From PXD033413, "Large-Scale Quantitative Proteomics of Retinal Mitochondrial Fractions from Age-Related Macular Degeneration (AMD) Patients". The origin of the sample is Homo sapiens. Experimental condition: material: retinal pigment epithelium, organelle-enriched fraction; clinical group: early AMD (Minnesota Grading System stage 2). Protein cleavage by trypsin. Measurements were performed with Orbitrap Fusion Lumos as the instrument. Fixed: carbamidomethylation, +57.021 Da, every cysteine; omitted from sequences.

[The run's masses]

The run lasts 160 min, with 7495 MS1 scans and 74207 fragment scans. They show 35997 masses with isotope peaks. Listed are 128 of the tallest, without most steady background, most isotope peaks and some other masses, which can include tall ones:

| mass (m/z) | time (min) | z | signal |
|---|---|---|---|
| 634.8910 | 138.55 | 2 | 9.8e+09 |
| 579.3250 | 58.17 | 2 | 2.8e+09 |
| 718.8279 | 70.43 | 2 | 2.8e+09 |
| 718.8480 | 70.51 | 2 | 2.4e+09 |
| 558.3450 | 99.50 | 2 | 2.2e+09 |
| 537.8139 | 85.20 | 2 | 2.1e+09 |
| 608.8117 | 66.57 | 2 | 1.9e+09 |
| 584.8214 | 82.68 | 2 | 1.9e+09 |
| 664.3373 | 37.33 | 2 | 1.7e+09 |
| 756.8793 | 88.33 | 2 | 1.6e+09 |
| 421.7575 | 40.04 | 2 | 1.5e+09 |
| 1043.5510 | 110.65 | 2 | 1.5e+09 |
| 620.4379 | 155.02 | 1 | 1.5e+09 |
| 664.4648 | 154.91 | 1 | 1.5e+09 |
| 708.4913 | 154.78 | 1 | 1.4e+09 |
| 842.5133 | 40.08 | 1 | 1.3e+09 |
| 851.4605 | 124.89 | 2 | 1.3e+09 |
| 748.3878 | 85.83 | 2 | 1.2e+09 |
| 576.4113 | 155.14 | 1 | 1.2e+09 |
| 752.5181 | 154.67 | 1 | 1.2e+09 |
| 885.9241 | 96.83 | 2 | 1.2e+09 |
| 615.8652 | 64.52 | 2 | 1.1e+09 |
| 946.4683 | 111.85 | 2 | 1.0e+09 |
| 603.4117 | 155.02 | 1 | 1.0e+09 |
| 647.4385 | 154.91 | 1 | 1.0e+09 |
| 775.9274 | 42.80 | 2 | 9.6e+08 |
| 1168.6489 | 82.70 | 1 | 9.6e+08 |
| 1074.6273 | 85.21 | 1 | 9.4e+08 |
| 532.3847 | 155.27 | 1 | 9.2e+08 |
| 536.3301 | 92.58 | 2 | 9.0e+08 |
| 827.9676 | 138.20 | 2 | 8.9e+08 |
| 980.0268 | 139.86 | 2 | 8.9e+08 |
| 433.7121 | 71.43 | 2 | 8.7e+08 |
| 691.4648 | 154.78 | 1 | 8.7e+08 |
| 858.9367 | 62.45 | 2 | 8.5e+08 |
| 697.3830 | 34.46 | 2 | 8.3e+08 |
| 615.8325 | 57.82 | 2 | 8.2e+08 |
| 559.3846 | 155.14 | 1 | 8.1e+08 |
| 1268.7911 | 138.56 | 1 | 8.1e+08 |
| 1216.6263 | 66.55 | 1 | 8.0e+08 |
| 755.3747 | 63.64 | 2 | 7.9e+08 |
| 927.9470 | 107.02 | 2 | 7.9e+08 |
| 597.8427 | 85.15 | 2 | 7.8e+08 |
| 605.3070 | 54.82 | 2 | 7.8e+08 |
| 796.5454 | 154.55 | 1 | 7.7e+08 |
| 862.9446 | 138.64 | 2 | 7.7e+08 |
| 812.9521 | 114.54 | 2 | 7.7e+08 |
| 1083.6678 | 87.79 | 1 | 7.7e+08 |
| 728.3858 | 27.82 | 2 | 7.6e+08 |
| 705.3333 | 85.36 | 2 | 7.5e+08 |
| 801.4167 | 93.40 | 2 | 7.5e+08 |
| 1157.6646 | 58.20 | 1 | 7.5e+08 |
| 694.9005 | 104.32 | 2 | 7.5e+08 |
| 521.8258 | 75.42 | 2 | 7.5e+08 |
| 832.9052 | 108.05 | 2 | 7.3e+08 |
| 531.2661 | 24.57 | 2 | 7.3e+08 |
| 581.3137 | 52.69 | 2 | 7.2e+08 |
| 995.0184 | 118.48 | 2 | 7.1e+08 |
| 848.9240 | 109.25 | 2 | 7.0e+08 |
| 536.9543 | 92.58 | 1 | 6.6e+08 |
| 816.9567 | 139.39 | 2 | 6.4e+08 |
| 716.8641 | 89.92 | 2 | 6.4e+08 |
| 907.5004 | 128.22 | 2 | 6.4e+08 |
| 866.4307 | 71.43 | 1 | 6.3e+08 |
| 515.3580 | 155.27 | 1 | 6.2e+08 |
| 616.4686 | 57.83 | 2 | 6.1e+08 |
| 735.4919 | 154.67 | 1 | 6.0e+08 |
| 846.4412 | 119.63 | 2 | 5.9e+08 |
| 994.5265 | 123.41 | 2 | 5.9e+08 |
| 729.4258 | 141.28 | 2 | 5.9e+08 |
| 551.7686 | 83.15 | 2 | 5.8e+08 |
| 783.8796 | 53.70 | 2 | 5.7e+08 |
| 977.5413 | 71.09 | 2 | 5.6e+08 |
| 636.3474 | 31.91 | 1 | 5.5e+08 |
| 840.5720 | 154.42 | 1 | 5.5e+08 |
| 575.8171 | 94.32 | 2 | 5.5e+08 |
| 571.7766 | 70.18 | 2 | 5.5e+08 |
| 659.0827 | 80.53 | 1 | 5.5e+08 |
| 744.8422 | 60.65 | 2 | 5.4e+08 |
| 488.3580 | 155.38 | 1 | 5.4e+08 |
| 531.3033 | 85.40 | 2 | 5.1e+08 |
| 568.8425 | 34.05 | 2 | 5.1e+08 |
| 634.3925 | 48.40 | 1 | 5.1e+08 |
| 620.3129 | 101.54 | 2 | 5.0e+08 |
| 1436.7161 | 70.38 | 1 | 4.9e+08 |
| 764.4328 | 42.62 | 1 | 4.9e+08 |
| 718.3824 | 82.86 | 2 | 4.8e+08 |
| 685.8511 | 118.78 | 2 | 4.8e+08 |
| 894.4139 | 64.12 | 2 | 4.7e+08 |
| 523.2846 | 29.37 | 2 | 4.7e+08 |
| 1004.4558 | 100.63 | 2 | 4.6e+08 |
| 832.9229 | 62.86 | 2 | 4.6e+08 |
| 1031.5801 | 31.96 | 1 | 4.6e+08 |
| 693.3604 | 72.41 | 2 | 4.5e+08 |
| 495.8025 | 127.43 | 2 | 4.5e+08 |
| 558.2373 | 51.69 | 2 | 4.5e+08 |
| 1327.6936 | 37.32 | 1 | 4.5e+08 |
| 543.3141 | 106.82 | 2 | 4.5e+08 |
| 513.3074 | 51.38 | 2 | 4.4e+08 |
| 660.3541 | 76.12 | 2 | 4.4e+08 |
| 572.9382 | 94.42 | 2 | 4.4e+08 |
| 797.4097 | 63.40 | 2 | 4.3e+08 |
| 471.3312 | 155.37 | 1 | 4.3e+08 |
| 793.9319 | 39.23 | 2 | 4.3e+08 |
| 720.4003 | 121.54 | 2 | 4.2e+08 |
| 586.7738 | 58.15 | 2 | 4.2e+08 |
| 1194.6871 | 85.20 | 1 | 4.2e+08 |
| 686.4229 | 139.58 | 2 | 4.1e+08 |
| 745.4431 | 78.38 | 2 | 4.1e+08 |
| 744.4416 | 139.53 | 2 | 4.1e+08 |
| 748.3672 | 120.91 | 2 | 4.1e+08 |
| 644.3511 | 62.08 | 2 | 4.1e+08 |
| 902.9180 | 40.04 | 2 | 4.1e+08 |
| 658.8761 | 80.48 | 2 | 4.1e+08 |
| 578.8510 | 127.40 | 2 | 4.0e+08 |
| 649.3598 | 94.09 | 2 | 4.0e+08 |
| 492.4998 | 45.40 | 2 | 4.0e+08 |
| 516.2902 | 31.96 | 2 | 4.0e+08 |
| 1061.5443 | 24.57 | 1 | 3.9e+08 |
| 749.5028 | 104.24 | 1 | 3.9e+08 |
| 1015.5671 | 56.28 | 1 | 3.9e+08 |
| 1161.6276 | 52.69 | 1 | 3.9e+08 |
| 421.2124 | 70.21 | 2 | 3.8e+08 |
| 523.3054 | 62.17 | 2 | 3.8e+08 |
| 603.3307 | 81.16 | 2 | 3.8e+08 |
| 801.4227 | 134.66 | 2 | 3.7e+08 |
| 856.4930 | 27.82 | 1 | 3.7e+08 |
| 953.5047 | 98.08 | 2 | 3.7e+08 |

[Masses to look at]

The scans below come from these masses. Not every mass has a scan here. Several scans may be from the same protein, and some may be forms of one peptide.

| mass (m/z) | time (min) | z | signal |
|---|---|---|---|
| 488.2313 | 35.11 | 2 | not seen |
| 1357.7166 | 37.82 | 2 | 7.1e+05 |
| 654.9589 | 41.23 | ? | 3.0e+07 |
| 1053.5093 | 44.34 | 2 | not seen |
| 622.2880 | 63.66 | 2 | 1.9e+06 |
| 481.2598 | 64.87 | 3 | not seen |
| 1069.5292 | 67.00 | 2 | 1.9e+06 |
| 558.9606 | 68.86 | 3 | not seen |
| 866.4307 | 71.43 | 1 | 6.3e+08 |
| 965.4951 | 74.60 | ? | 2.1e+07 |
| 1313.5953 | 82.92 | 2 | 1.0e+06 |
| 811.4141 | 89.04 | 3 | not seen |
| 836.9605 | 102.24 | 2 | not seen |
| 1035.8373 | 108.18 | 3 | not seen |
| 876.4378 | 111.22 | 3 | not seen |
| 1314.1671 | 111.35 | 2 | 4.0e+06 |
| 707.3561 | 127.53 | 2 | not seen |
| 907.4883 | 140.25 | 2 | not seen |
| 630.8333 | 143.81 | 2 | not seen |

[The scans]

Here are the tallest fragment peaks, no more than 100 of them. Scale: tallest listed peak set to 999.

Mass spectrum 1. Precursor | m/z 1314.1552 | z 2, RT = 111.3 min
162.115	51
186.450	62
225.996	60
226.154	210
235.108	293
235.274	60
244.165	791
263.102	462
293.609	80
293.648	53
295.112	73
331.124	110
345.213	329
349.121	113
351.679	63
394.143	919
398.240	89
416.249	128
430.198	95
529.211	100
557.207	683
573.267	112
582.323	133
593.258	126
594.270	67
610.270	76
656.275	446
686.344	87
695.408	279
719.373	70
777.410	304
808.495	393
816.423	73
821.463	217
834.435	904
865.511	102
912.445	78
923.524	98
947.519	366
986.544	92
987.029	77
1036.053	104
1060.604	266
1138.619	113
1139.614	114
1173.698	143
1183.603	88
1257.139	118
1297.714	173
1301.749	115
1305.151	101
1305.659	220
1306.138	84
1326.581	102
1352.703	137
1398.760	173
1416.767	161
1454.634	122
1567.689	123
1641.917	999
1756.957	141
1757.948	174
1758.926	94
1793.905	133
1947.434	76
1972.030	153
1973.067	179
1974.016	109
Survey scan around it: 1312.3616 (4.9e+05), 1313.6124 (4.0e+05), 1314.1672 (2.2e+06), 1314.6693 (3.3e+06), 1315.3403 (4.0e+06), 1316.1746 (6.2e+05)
Fragment assignments:
| m/z | ion |
|---|---|
| 244.165 | y2 |
| 345.213 | y3 |
| 416.249 | y4 |
| 777.410 | y7 |
| 834.435 | y8 |
| 947.519 | y9 |
| 1060.604 | y10 |
| 1173.698 | y11 |
| 1301.749 | y12 |
| 1416.767 | y13 |
| 1641.917 | y15 |
| 821.463 | y15++ |
| 1756.957 | y16 |
| 1972.030 | y18 |
| 1036.053 | y19++ |
| 263.102 | b2 |
| 394.143 | b3 |
| 557.207 | b4 |
| 656.275 | b5 |
| 1326.581 | b11 |
| 1454.634 | b12 |
| 1567.689 | b13 |
| 226.154 | y2-H2O |
| 398.240 | y4-H2O |
| 816.423 | y8-H2O |
| 1398.760 | y13-H2O |
| 235.108 | a2 |
| 529.211 | a4 |
| 1305.151 | precursor-H2O++ |
| 1305.659 | precursor-NH3++ |
| 295.112 | int. MY |
| 331.124 | int. SQD |
| 582.323 | int. PKDQL |
| 695.408 | int. PKDQLL |
| 1757.948 | y16 M+1 |
Potential peptides:
* DFMYVSQDPKDQLLLGPTYATPK	firm
Protein: Trifunctional enzyme subunit beta, mitochondrial (HADHB, P55084)

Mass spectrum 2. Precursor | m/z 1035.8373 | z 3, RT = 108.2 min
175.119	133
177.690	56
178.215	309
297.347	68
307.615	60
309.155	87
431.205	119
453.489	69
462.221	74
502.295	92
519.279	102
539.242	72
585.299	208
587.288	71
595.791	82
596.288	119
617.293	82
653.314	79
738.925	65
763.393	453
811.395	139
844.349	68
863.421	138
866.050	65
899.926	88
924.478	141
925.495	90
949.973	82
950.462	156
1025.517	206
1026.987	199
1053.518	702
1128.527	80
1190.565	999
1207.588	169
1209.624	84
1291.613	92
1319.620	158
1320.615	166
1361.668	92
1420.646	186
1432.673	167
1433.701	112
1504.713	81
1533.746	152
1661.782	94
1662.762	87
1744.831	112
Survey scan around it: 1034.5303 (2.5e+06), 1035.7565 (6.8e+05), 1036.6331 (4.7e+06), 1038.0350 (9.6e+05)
Fragment assignments:
| m/z | ion |
|---|---|
| 175.119 | y1 |
| 502.295 | y4 |
| 1190.565 | y10 |
| 595.791 | y10++ |
| 1319.620 | y11 |
| 1432.673 | y12 |
| 1744.831 | y16 |
| 949.973 | y18++ |
| 1026.987 | y20++ |
| 585.299 | b5 |
| 811.395 | b7 |
| 924.478 | b8 |
| 1053.518 | b9 |
| 1207.588 | b11 |
| 1361.668 | b13 |
| 309.155 | int. PGPG |
| 596.288 | y10++ M+1 |
| 1320.615 | y11 M+1 |
Potential peptides:
* GRELEPELEPGPGPGSALEPGEEFEIVDR	good
Protein: RUN and FYVE domain-containing protein 1 (RUFY1, Q96T51)

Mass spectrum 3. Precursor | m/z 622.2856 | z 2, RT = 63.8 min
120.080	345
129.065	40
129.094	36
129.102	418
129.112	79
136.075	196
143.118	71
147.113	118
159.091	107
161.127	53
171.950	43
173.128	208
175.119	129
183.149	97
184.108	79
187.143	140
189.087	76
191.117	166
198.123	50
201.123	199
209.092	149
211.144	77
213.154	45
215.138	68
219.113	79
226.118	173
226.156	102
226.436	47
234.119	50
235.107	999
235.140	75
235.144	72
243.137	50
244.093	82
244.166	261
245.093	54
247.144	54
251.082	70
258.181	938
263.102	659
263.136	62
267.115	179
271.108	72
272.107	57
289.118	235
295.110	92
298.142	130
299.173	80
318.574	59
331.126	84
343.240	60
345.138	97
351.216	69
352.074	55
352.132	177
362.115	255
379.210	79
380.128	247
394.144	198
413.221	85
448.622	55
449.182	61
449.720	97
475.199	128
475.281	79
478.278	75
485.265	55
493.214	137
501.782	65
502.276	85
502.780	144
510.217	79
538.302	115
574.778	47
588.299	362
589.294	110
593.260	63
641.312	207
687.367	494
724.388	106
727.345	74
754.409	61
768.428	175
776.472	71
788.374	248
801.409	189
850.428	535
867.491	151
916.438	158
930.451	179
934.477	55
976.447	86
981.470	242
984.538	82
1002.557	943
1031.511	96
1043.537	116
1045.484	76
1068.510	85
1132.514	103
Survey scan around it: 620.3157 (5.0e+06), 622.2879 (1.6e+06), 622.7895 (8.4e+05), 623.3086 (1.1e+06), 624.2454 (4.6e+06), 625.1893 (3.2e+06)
Fragment assignments: no ion series assigned
Potential peptides: no reliable match

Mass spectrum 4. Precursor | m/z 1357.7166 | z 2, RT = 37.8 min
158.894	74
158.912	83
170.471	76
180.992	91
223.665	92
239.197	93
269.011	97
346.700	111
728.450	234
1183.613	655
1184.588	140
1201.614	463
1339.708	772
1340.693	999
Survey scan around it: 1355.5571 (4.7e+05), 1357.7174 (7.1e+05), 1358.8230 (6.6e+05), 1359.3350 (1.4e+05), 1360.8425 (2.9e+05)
Fragment assignments: no ion series assigned
Potential peptides: no peptide assigned

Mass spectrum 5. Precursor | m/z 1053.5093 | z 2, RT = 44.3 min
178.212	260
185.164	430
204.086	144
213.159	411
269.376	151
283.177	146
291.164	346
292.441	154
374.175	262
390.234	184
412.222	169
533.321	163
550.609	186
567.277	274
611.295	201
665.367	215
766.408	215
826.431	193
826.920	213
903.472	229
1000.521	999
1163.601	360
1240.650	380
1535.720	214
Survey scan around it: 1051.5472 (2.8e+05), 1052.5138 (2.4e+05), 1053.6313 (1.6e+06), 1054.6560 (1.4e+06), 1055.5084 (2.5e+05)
Fragment assignments:
| m/z | ion |
|---|---|
| 291.164 | y3 |
| 390.234 | y4 |
| 665.367 | y6 |
| 766.408 | y7 |
| 903.472 | y8 |
| 1000.521 | y9 |
| 1163.601 | y10 |
| 1535.720 | y13 |
| 213.159 | b2 |
| 185.164 | a2 |
| 611.295 | int. PHTFQ |
Potential peptides:
* IVETQNEEYPHTFQVSGK	firm
Protein: FYVE, RhoGEF and PH domain-containing protein 4 (FGD4, Q96M96)

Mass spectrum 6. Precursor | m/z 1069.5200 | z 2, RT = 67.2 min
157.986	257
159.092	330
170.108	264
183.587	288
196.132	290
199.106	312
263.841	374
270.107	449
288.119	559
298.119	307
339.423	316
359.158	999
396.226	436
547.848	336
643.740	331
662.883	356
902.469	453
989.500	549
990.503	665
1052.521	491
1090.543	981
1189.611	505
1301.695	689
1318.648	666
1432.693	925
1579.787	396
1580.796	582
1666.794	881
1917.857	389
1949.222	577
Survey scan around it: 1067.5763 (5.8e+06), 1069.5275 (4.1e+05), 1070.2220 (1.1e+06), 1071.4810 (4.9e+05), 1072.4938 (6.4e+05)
Fragment assignments:
| m/z | ion |
|---|---|
| 902.469 | y8 |
| 989.500 | y9 |
| 1090.543 | y10 |
| 1189.611 | y11 |
| 1318.648 | y12 |
| 1432.693 | y13 |
| 1579.787 | y14 |
| 1666.794 | y15 |
| 990.503 | y18++ |
| 288.119 | b3 |
| 359.158 | b4 |
| 270.107 | b3-H2O |
| 1580.796 | y14 M+1 |
Potential peptides:
* ASEALSFNEVTSGAQDDLRK	firm
Protein: Mitochondrial inner membrane m-AAA protease component paraplegin (SPG7, Q9UQ90)

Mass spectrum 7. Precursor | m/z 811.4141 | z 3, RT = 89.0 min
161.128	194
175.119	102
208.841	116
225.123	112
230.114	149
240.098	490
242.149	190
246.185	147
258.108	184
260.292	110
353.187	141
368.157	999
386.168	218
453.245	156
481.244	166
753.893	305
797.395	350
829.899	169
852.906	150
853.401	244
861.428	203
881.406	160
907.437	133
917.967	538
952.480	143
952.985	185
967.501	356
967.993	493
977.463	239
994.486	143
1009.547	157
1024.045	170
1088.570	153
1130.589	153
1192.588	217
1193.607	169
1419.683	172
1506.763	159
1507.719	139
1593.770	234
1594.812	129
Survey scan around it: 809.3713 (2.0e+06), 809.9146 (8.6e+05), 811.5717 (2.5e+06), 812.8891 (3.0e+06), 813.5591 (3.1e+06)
Fragment assignments: no ion series assigned
Potential peptides: no confident match

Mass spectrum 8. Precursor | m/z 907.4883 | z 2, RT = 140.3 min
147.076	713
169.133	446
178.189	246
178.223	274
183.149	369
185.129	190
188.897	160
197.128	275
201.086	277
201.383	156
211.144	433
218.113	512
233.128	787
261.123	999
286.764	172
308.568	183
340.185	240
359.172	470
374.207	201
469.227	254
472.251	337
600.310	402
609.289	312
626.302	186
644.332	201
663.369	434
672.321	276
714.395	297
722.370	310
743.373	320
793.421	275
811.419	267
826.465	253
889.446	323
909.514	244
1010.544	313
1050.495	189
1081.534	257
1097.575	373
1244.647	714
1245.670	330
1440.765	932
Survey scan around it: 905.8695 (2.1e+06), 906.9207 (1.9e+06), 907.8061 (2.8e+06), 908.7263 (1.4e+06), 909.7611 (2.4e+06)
Fragment assignments:
| m/z | ion |
|---|---|
| 663.369 | y7 |
| 909.514 | y9 |
| 1010.544 | y10 |
| 1097.575 | y11 |
| 1244.647 | y12 |
| 1440.765 | y14 |
| 261.123 | b2 |
| 374.207 | b3 |
| 233.128 | a2 |
Potential peptides:
* YPLPVFSTFVLTGSSAK	good
Protein: DENN domain-containing protein 4C (DENND4C, Q5VZ89)

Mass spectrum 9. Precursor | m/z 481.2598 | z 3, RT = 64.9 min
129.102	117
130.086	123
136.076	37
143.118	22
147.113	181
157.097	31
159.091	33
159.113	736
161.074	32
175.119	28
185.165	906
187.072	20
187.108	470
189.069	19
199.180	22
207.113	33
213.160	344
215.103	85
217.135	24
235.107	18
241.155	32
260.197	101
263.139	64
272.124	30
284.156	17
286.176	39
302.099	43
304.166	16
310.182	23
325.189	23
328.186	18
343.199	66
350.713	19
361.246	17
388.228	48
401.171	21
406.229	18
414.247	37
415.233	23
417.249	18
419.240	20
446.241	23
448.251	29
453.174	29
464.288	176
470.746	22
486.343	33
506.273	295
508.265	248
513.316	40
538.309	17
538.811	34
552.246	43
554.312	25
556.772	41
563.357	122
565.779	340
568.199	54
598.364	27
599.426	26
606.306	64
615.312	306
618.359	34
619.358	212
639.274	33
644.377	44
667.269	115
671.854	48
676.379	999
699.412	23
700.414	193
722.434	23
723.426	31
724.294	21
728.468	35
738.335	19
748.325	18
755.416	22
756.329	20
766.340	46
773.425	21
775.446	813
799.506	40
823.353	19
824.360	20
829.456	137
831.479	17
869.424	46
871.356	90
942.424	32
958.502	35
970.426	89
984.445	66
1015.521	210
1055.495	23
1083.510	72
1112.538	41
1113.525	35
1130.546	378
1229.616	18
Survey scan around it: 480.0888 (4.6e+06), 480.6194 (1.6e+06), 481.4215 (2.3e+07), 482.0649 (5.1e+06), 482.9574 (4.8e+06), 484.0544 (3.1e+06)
Fragment assignments:
| m/z | ion |
|---|---|
| 147.113 | y1 |
| 260.197 | y2 |
| 464.288 | y4 |
| 563.357 | y5 |
| 700.414 | y6 |
| 350.713 | y6++ |
| 829.456 | y7 |
| 415.233 | y7++ |
| 958.502 | y8 |
| 1015.521 | y9 |
| 508.265 | y9++ |
| 1130.546 | y10 |
| 565.779 | y10++ |
| 1229.616 | y11 |
| 615.312 | y11++ |
| 671.854 | y12++ |
| 213.160 | b2 |
| 129.102 | y1-H2O |
| 130.086 | y1-NH3 |
| 406.229 | y7-H2O++ |
| 470.746 | y8-H2O++ |
| 1112.538 | y10-H2O |
| 1113.525 | y10-NH3 |
| 556.772 | y10-H2O++ |
| 606.306 | y11-H2O++ |
| 185.165 | a2 |
| 157.097 | int. VG |
| 187.072 | int. GE |
| 187.108 | int. VD-CO |
| 215.103 | int. VD |
| 272.124 | int. VDG |
| 302.099 | int. DGE |
| 304.166 | int. VGF |
| 328.186 | int. LVD |
| 417.249 | int. VGFL |
| 453.174 | int. GEEH |
Potential peptides:
* VLVDGEEHVGFLK	firm
Protein: Endoplasmic reticulum membrane protein complex subunit 7 (EMC7, Q9NPA0)

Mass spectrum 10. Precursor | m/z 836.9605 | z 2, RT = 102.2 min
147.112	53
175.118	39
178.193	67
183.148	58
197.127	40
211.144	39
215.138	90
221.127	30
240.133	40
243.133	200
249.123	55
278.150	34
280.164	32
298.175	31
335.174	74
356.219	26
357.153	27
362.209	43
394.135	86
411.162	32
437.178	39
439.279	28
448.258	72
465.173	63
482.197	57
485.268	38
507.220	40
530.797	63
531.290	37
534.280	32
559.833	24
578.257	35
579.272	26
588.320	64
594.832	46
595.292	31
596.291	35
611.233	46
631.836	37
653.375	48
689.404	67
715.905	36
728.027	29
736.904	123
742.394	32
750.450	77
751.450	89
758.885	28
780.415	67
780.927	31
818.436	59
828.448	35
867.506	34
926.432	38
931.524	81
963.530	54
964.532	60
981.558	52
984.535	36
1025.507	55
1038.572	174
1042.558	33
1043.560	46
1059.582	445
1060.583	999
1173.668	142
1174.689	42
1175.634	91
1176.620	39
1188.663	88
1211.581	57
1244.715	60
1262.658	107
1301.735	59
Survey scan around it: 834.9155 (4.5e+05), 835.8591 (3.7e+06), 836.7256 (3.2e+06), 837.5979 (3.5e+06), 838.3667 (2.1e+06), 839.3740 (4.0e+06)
Fragment assignments:
| m/z | ion |
|---|---|
| 147.112 | y1 |
| 278.150 | y2 |
| 335.174 | y3 |
| 448.258 | y4 |
| 689.404 | y6 |
| 818.436 | y7 |
| 931.524 | y8 |
| 1060.583 | y9 |
| 530.797 | y9++ |
| 1188.663 | y10 |
| 594.832 | y10++ |
| 715.905 | y12++ |
| 780.415 | y13++ |
| 243.133 | b2 |
| 356.219 | b3 |
| 485.268 | b4 |
| 742.394 | b6 |
| 984.535 | b8 |
| 1042.558 | y9-H2O |
| 1043.560 | y9-NH3 |
| 215.138 | a2 |
| 828.448 | precursor-NH3++ |
Potential peptides:
* LELEKELELQIGMK	firm
Protein: RUN and FYVE domain-containing protein 1 (RUFY1, Q96T51)

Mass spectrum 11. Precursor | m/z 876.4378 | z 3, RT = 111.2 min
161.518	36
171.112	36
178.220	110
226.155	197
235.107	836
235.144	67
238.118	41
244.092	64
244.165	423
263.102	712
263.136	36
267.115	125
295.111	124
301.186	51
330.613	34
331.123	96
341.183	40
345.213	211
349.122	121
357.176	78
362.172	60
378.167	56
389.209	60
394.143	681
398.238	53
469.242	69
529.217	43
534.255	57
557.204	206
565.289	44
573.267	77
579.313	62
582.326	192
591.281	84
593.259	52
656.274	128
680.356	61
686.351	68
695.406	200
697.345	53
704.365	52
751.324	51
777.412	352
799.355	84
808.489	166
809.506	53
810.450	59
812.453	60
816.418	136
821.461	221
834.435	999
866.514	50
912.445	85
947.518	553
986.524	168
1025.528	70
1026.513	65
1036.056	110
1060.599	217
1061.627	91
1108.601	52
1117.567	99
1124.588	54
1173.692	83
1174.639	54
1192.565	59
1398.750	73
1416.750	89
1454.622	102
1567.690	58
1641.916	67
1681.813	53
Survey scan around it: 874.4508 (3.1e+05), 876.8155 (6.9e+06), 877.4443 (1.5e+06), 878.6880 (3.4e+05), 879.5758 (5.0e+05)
Same neutral mass as scan 1, in a different charge state and at about the same time. Shared peaks include that scan's y7, y8, y9, y10, y11, y15, y15++ and y19++.
Fragment assignments:
| m/z | ion |
|---|---|
| 244.165 | y2 |
| 345.213 | y3 |
| 579.313 | y5 |
| 680.356 | y6 |
| 777.412 | y7 |
| 389.209 | y7++ |
| 834.435 | y8 |
| 947.518 | y9 |
| 1060.599 | y10 |
| 1173.692 | y11 |
| 1641.916 | y15 |
| 821.461 | y15++ |
| 986.524 | y18++ |
| 1036.056 | y19++ |
| 263.102 | b2 |
| 394.143 | b3 |
| 557.204 | b4 |
| 656.274 | b5 |
| 1454.622 | b12 |
| 1567.690 | b13 |
| 1192.565 | b21++ |
| 226.155 | y2-H2O |
| 398.238 | y4-H2O |
| 816.418 | y8-H2O |
| 1398.750 | y13-H2O |
| 812.453 | y15-H2O++ |
| 235.107 | a2 |
| 171.112 | int. LG |
| 235.144 | int. YV-CO |
| 244.092 | int. QD |
| 263.136 | int. YV |
| 267.115 | int. MY-CO |
| 295.111 | int. MY |
| 331.123 | int. SQD |
| 341.183 | int. DPK |
| 357.176 | int. DQL |
| 362.172 | int. PTY |
| 469.242 | int. QDPK |
| 534.255 | int. PTYAT |
| 582.326 | int. PKDQL |
| 695.406 | int. PKDQLL |
Potential peptides:
* DFMYVSQDPKDQLLLGPTYATPK	firm
Protein: Trifunctional enzyme subunit beta, mitochondrial (HADHB, P55084)

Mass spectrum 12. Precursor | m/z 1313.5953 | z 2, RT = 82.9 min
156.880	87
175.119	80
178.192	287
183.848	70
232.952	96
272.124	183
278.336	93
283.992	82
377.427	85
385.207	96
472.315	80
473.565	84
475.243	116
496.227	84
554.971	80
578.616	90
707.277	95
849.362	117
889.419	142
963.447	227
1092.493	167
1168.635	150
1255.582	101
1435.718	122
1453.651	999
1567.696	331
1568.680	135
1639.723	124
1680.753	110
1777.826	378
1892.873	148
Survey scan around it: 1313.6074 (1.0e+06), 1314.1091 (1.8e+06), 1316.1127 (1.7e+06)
Fragment assignments:
| m/z | ion |
|---|---|
| 175.119 | y1 |
| 475.243 | y3 |
| 963.447 | y8 |
| 1092.493 | y9 |
| 1453.651 | y12 |
| 1567.696 | y13 |
| 1777.826 | y15 |
| 889.419 | y15++ |
| 1892.873 | y16 |
| 272.124 | b3 |
| 385.207 | b4 |
| 849.362 | b8 |
Potential peptides:
* AAEIGYEDPINPTYEATNAMYHR	firm
Protein: Proline dehydrogenase 1, mitochondrial (PRODH, O43272)

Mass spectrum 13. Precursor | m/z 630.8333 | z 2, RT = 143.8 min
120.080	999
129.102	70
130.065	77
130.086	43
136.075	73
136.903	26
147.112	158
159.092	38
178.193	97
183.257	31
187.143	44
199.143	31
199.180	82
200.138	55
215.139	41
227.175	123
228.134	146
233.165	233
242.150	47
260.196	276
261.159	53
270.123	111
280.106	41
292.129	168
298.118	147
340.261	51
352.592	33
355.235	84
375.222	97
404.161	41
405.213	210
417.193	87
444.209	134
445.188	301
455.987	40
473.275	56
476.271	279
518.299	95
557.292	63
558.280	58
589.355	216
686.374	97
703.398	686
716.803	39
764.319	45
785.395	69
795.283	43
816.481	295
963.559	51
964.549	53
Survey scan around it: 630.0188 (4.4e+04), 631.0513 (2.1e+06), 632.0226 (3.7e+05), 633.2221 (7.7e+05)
Fragment assignments:
| m/z | ion |
|---|---|
| 147.112 | y1 |
| 260.196 | y2 |
| 375.222 | y3 |
| 476.271 | y4 |
| 589.355 | y5 |
| 703.398 | y6 |
| 816.481 | y7 |
| 963.559 | y8 |
| 298.118 | b2 |
| 445.188 | b3 |
| 785.395 | b6 |
| 129.102 | y1-H2O |
| 130.086 | y1-NH3 |
| 686.374 | y6-NH3 |
| 473.275 | y8-H2O++ |
| 280.106 | b2-H2O |
| 270.123 | a2 |
| 417.193 | a3 |
| 187.143 | int. IT-CO |
| 200.138 | int. IN-CO |
| 215.139 | int. IT |
| 228.134 | int. IN |
| 233.165 | int. FI-CO |
| 261.159 | int. FI |
| 444.209 | int. NITD |
| 120.080 | imm(F) |
| 159.092 | imm(W) |
Potential peptides:
* (-17.03)-QWFINITDIK	firm
Protein: Isoleucine--tRNA ligase, mitochondrial (IARS2, Q9NSE4)

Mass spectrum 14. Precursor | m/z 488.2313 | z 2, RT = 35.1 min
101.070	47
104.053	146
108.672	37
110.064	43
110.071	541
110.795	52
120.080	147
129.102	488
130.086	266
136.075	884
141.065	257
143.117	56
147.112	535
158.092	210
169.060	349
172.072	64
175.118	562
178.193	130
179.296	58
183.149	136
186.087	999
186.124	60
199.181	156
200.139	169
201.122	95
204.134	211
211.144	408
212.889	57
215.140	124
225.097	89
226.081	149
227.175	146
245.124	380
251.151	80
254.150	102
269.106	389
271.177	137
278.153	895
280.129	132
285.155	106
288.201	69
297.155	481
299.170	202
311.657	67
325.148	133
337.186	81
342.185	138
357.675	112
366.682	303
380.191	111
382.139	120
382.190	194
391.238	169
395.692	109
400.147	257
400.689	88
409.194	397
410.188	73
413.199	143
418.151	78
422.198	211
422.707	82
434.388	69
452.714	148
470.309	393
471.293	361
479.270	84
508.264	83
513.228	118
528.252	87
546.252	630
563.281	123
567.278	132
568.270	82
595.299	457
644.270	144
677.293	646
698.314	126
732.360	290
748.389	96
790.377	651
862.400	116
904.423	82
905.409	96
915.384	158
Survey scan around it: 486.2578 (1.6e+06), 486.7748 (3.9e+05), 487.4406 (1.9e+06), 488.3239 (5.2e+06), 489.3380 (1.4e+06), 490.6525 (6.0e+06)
Fragment assignments:
| m/z | ion |
|---|---|
| 147.112 | y1 |
| 278.153 | y2 |
| 409.194 | y3 |
| 546.252 | y4 |
| 677.293 | y5 |
| 790.377 | y6 |
| 395.692 | y6++ |
| 904.423 | y7 |
| 452.714 | y7++ |
| 186.087 | b2 |
| 299.170 | b3 |
| 698.314 | b6 |
| 129.102 | y1-H2O |
| 130.086 | y1-NH3 |
| 169.060 | b2-NH3 |
| 158.092 | a2 |
| 271.177 | a3 |
| 382.190 | int. LMH |
| 400.147 | int. MHM |
| 513.228 | int. LMHM |
| 104.053 | imm(M) |
| 110.071 | imm(H) |
Potential peptides:
* ANLMHMMK	firm
Protein: RUN and FYVE domain-containing protein 1 (RUFY1, Q96T51)

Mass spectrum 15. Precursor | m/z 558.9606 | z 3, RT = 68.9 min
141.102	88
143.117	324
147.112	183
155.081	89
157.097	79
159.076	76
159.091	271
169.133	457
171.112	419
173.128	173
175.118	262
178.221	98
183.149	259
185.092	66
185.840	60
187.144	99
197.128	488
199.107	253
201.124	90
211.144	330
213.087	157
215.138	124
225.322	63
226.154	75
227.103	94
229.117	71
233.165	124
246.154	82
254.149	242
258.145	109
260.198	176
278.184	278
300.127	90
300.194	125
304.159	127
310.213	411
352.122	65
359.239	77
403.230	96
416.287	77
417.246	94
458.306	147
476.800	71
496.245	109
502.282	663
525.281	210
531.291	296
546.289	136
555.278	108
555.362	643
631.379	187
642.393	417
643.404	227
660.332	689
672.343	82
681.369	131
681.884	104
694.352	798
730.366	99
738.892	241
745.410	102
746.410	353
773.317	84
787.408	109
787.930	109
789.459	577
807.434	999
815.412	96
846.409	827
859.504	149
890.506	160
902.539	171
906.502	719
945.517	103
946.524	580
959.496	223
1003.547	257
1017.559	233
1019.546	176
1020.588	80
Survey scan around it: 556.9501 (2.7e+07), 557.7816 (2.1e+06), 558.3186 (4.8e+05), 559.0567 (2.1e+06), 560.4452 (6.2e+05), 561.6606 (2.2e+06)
Fragment assignments:
| m/z | ion |
|---|---|
| 175.118 | y1 |
| 246.154 | y2 |
| 359.239 | y3 |
| 458.306 | y4 |
| 555.362 | y5 |
| 278.184 | y5++ |
| 642.393 | y6 |
| 789.459 | y7 |
| 902.539 | y8 |
| 681.369 | y12++ |
| 738.892 | y13++ |
| 787.408 | y14++ |
| 525.281 | y14+++ |
| 199.107 | b2 |
| 773.317 | b7 |
| 730.366 | y13-NH3++ |
| 171.112 | a2 |
| 310.213 | int. PVI |
Potential peptides:
* TPDSEDKLFSPVIAR	firm
Protein: DENN domain-containing protein 4C (DENND4C, Q5VZ89)

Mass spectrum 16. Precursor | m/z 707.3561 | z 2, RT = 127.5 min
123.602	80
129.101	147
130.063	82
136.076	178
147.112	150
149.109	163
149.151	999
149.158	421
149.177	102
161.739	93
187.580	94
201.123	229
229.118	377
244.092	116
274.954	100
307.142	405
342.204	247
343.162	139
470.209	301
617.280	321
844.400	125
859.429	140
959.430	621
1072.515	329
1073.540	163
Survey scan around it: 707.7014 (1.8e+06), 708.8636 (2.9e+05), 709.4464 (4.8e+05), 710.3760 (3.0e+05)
Fragment assignments:
| m/z | ion |
|---|---|
| 147.112 | y1 |
| 307.142 | y2 |
| 470.209 | y3 |
| 617.280 | y4 |
| 844.400 | y6 |
| 959.430 | y7 |
| 1072.515 | y8 |
| 229.118 | b2 |
| 342.204 | b3 |
| 129.101 | y1-H2O |
| 201.123 | a2 |
| 244.092 | int. DQ |
| 343.162 | int. DQV |
| 136.076 | imm(Y) |
Potential peptides:
* LDLLDQVFYCK	firm
Protein: FYVE, RhoGEF and PH domain-containing protein 4 (FGD4, Q96M96)

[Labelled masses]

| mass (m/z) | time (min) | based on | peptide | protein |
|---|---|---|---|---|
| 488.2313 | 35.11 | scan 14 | ANLMHMMK | RUFY1 |
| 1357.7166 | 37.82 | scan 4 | unassigned | - |
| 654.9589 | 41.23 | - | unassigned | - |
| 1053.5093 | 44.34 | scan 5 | IVETQNEEYPHTFQVSGK | FGD4 |
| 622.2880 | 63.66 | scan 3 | unassigned | - |
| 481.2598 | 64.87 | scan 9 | VLVDGEEHVGFLK | EMC7 |
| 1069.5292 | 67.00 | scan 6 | ASEALSFNEVTSGAQDDLRK | SPG7 |
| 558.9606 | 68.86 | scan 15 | TPDSEDKLFSPVIAR | DENND4C |
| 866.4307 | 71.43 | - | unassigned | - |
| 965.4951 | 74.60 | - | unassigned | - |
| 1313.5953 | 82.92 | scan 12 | AAEIGYEDPINPTYEATNAMYHR | PRODH |
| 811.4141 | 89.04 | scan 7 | unassigned | - |
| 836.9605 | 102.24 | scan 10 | LELEKELELQIGMK | RUFY1 |
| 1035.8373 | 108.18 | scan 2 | GRELEPELEPGPGPGSALEPGEEFEIVDR | RUFY1 |
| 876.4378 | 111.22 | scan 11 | DFMYVSQDPKDQLLLGPTYATPK | HADHB |
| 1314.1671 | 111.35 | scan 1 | DFMYVSQDPKDQLLLGPTYATPK | HADHB |
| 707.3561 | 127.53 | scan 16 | LDLLDQVFYCK | FGD4 |
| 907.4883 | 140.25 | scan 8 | YPLPVFSTFVLTGSSAK | DENND4C |
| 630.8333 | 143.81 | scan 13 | (-17.03)-QWFINITDIK | IARS2 |

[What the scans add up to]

- Scans 2, 10 and 14: 3 peptides of RUN and FYVE domain-containing protein 1 (RUFY1, Q96T51). These scans cover residues 13-41, 114-121 and 415-428 of its 708 residues.
- Scans 5 and 16: 2 peptides of FYVE, RhoGEF and PH domain-containing protein 4 (FGD4, Q96M96). These scans cover residues 225-235 and 478-495 of its 766 residues.
- Scans 8 and 15: 2 peptides of DENN domain-containing protein 4C (DENND4C, Q5VZ89). These scans cover residues 250-266 and 1216-1230 of its 1909 residues.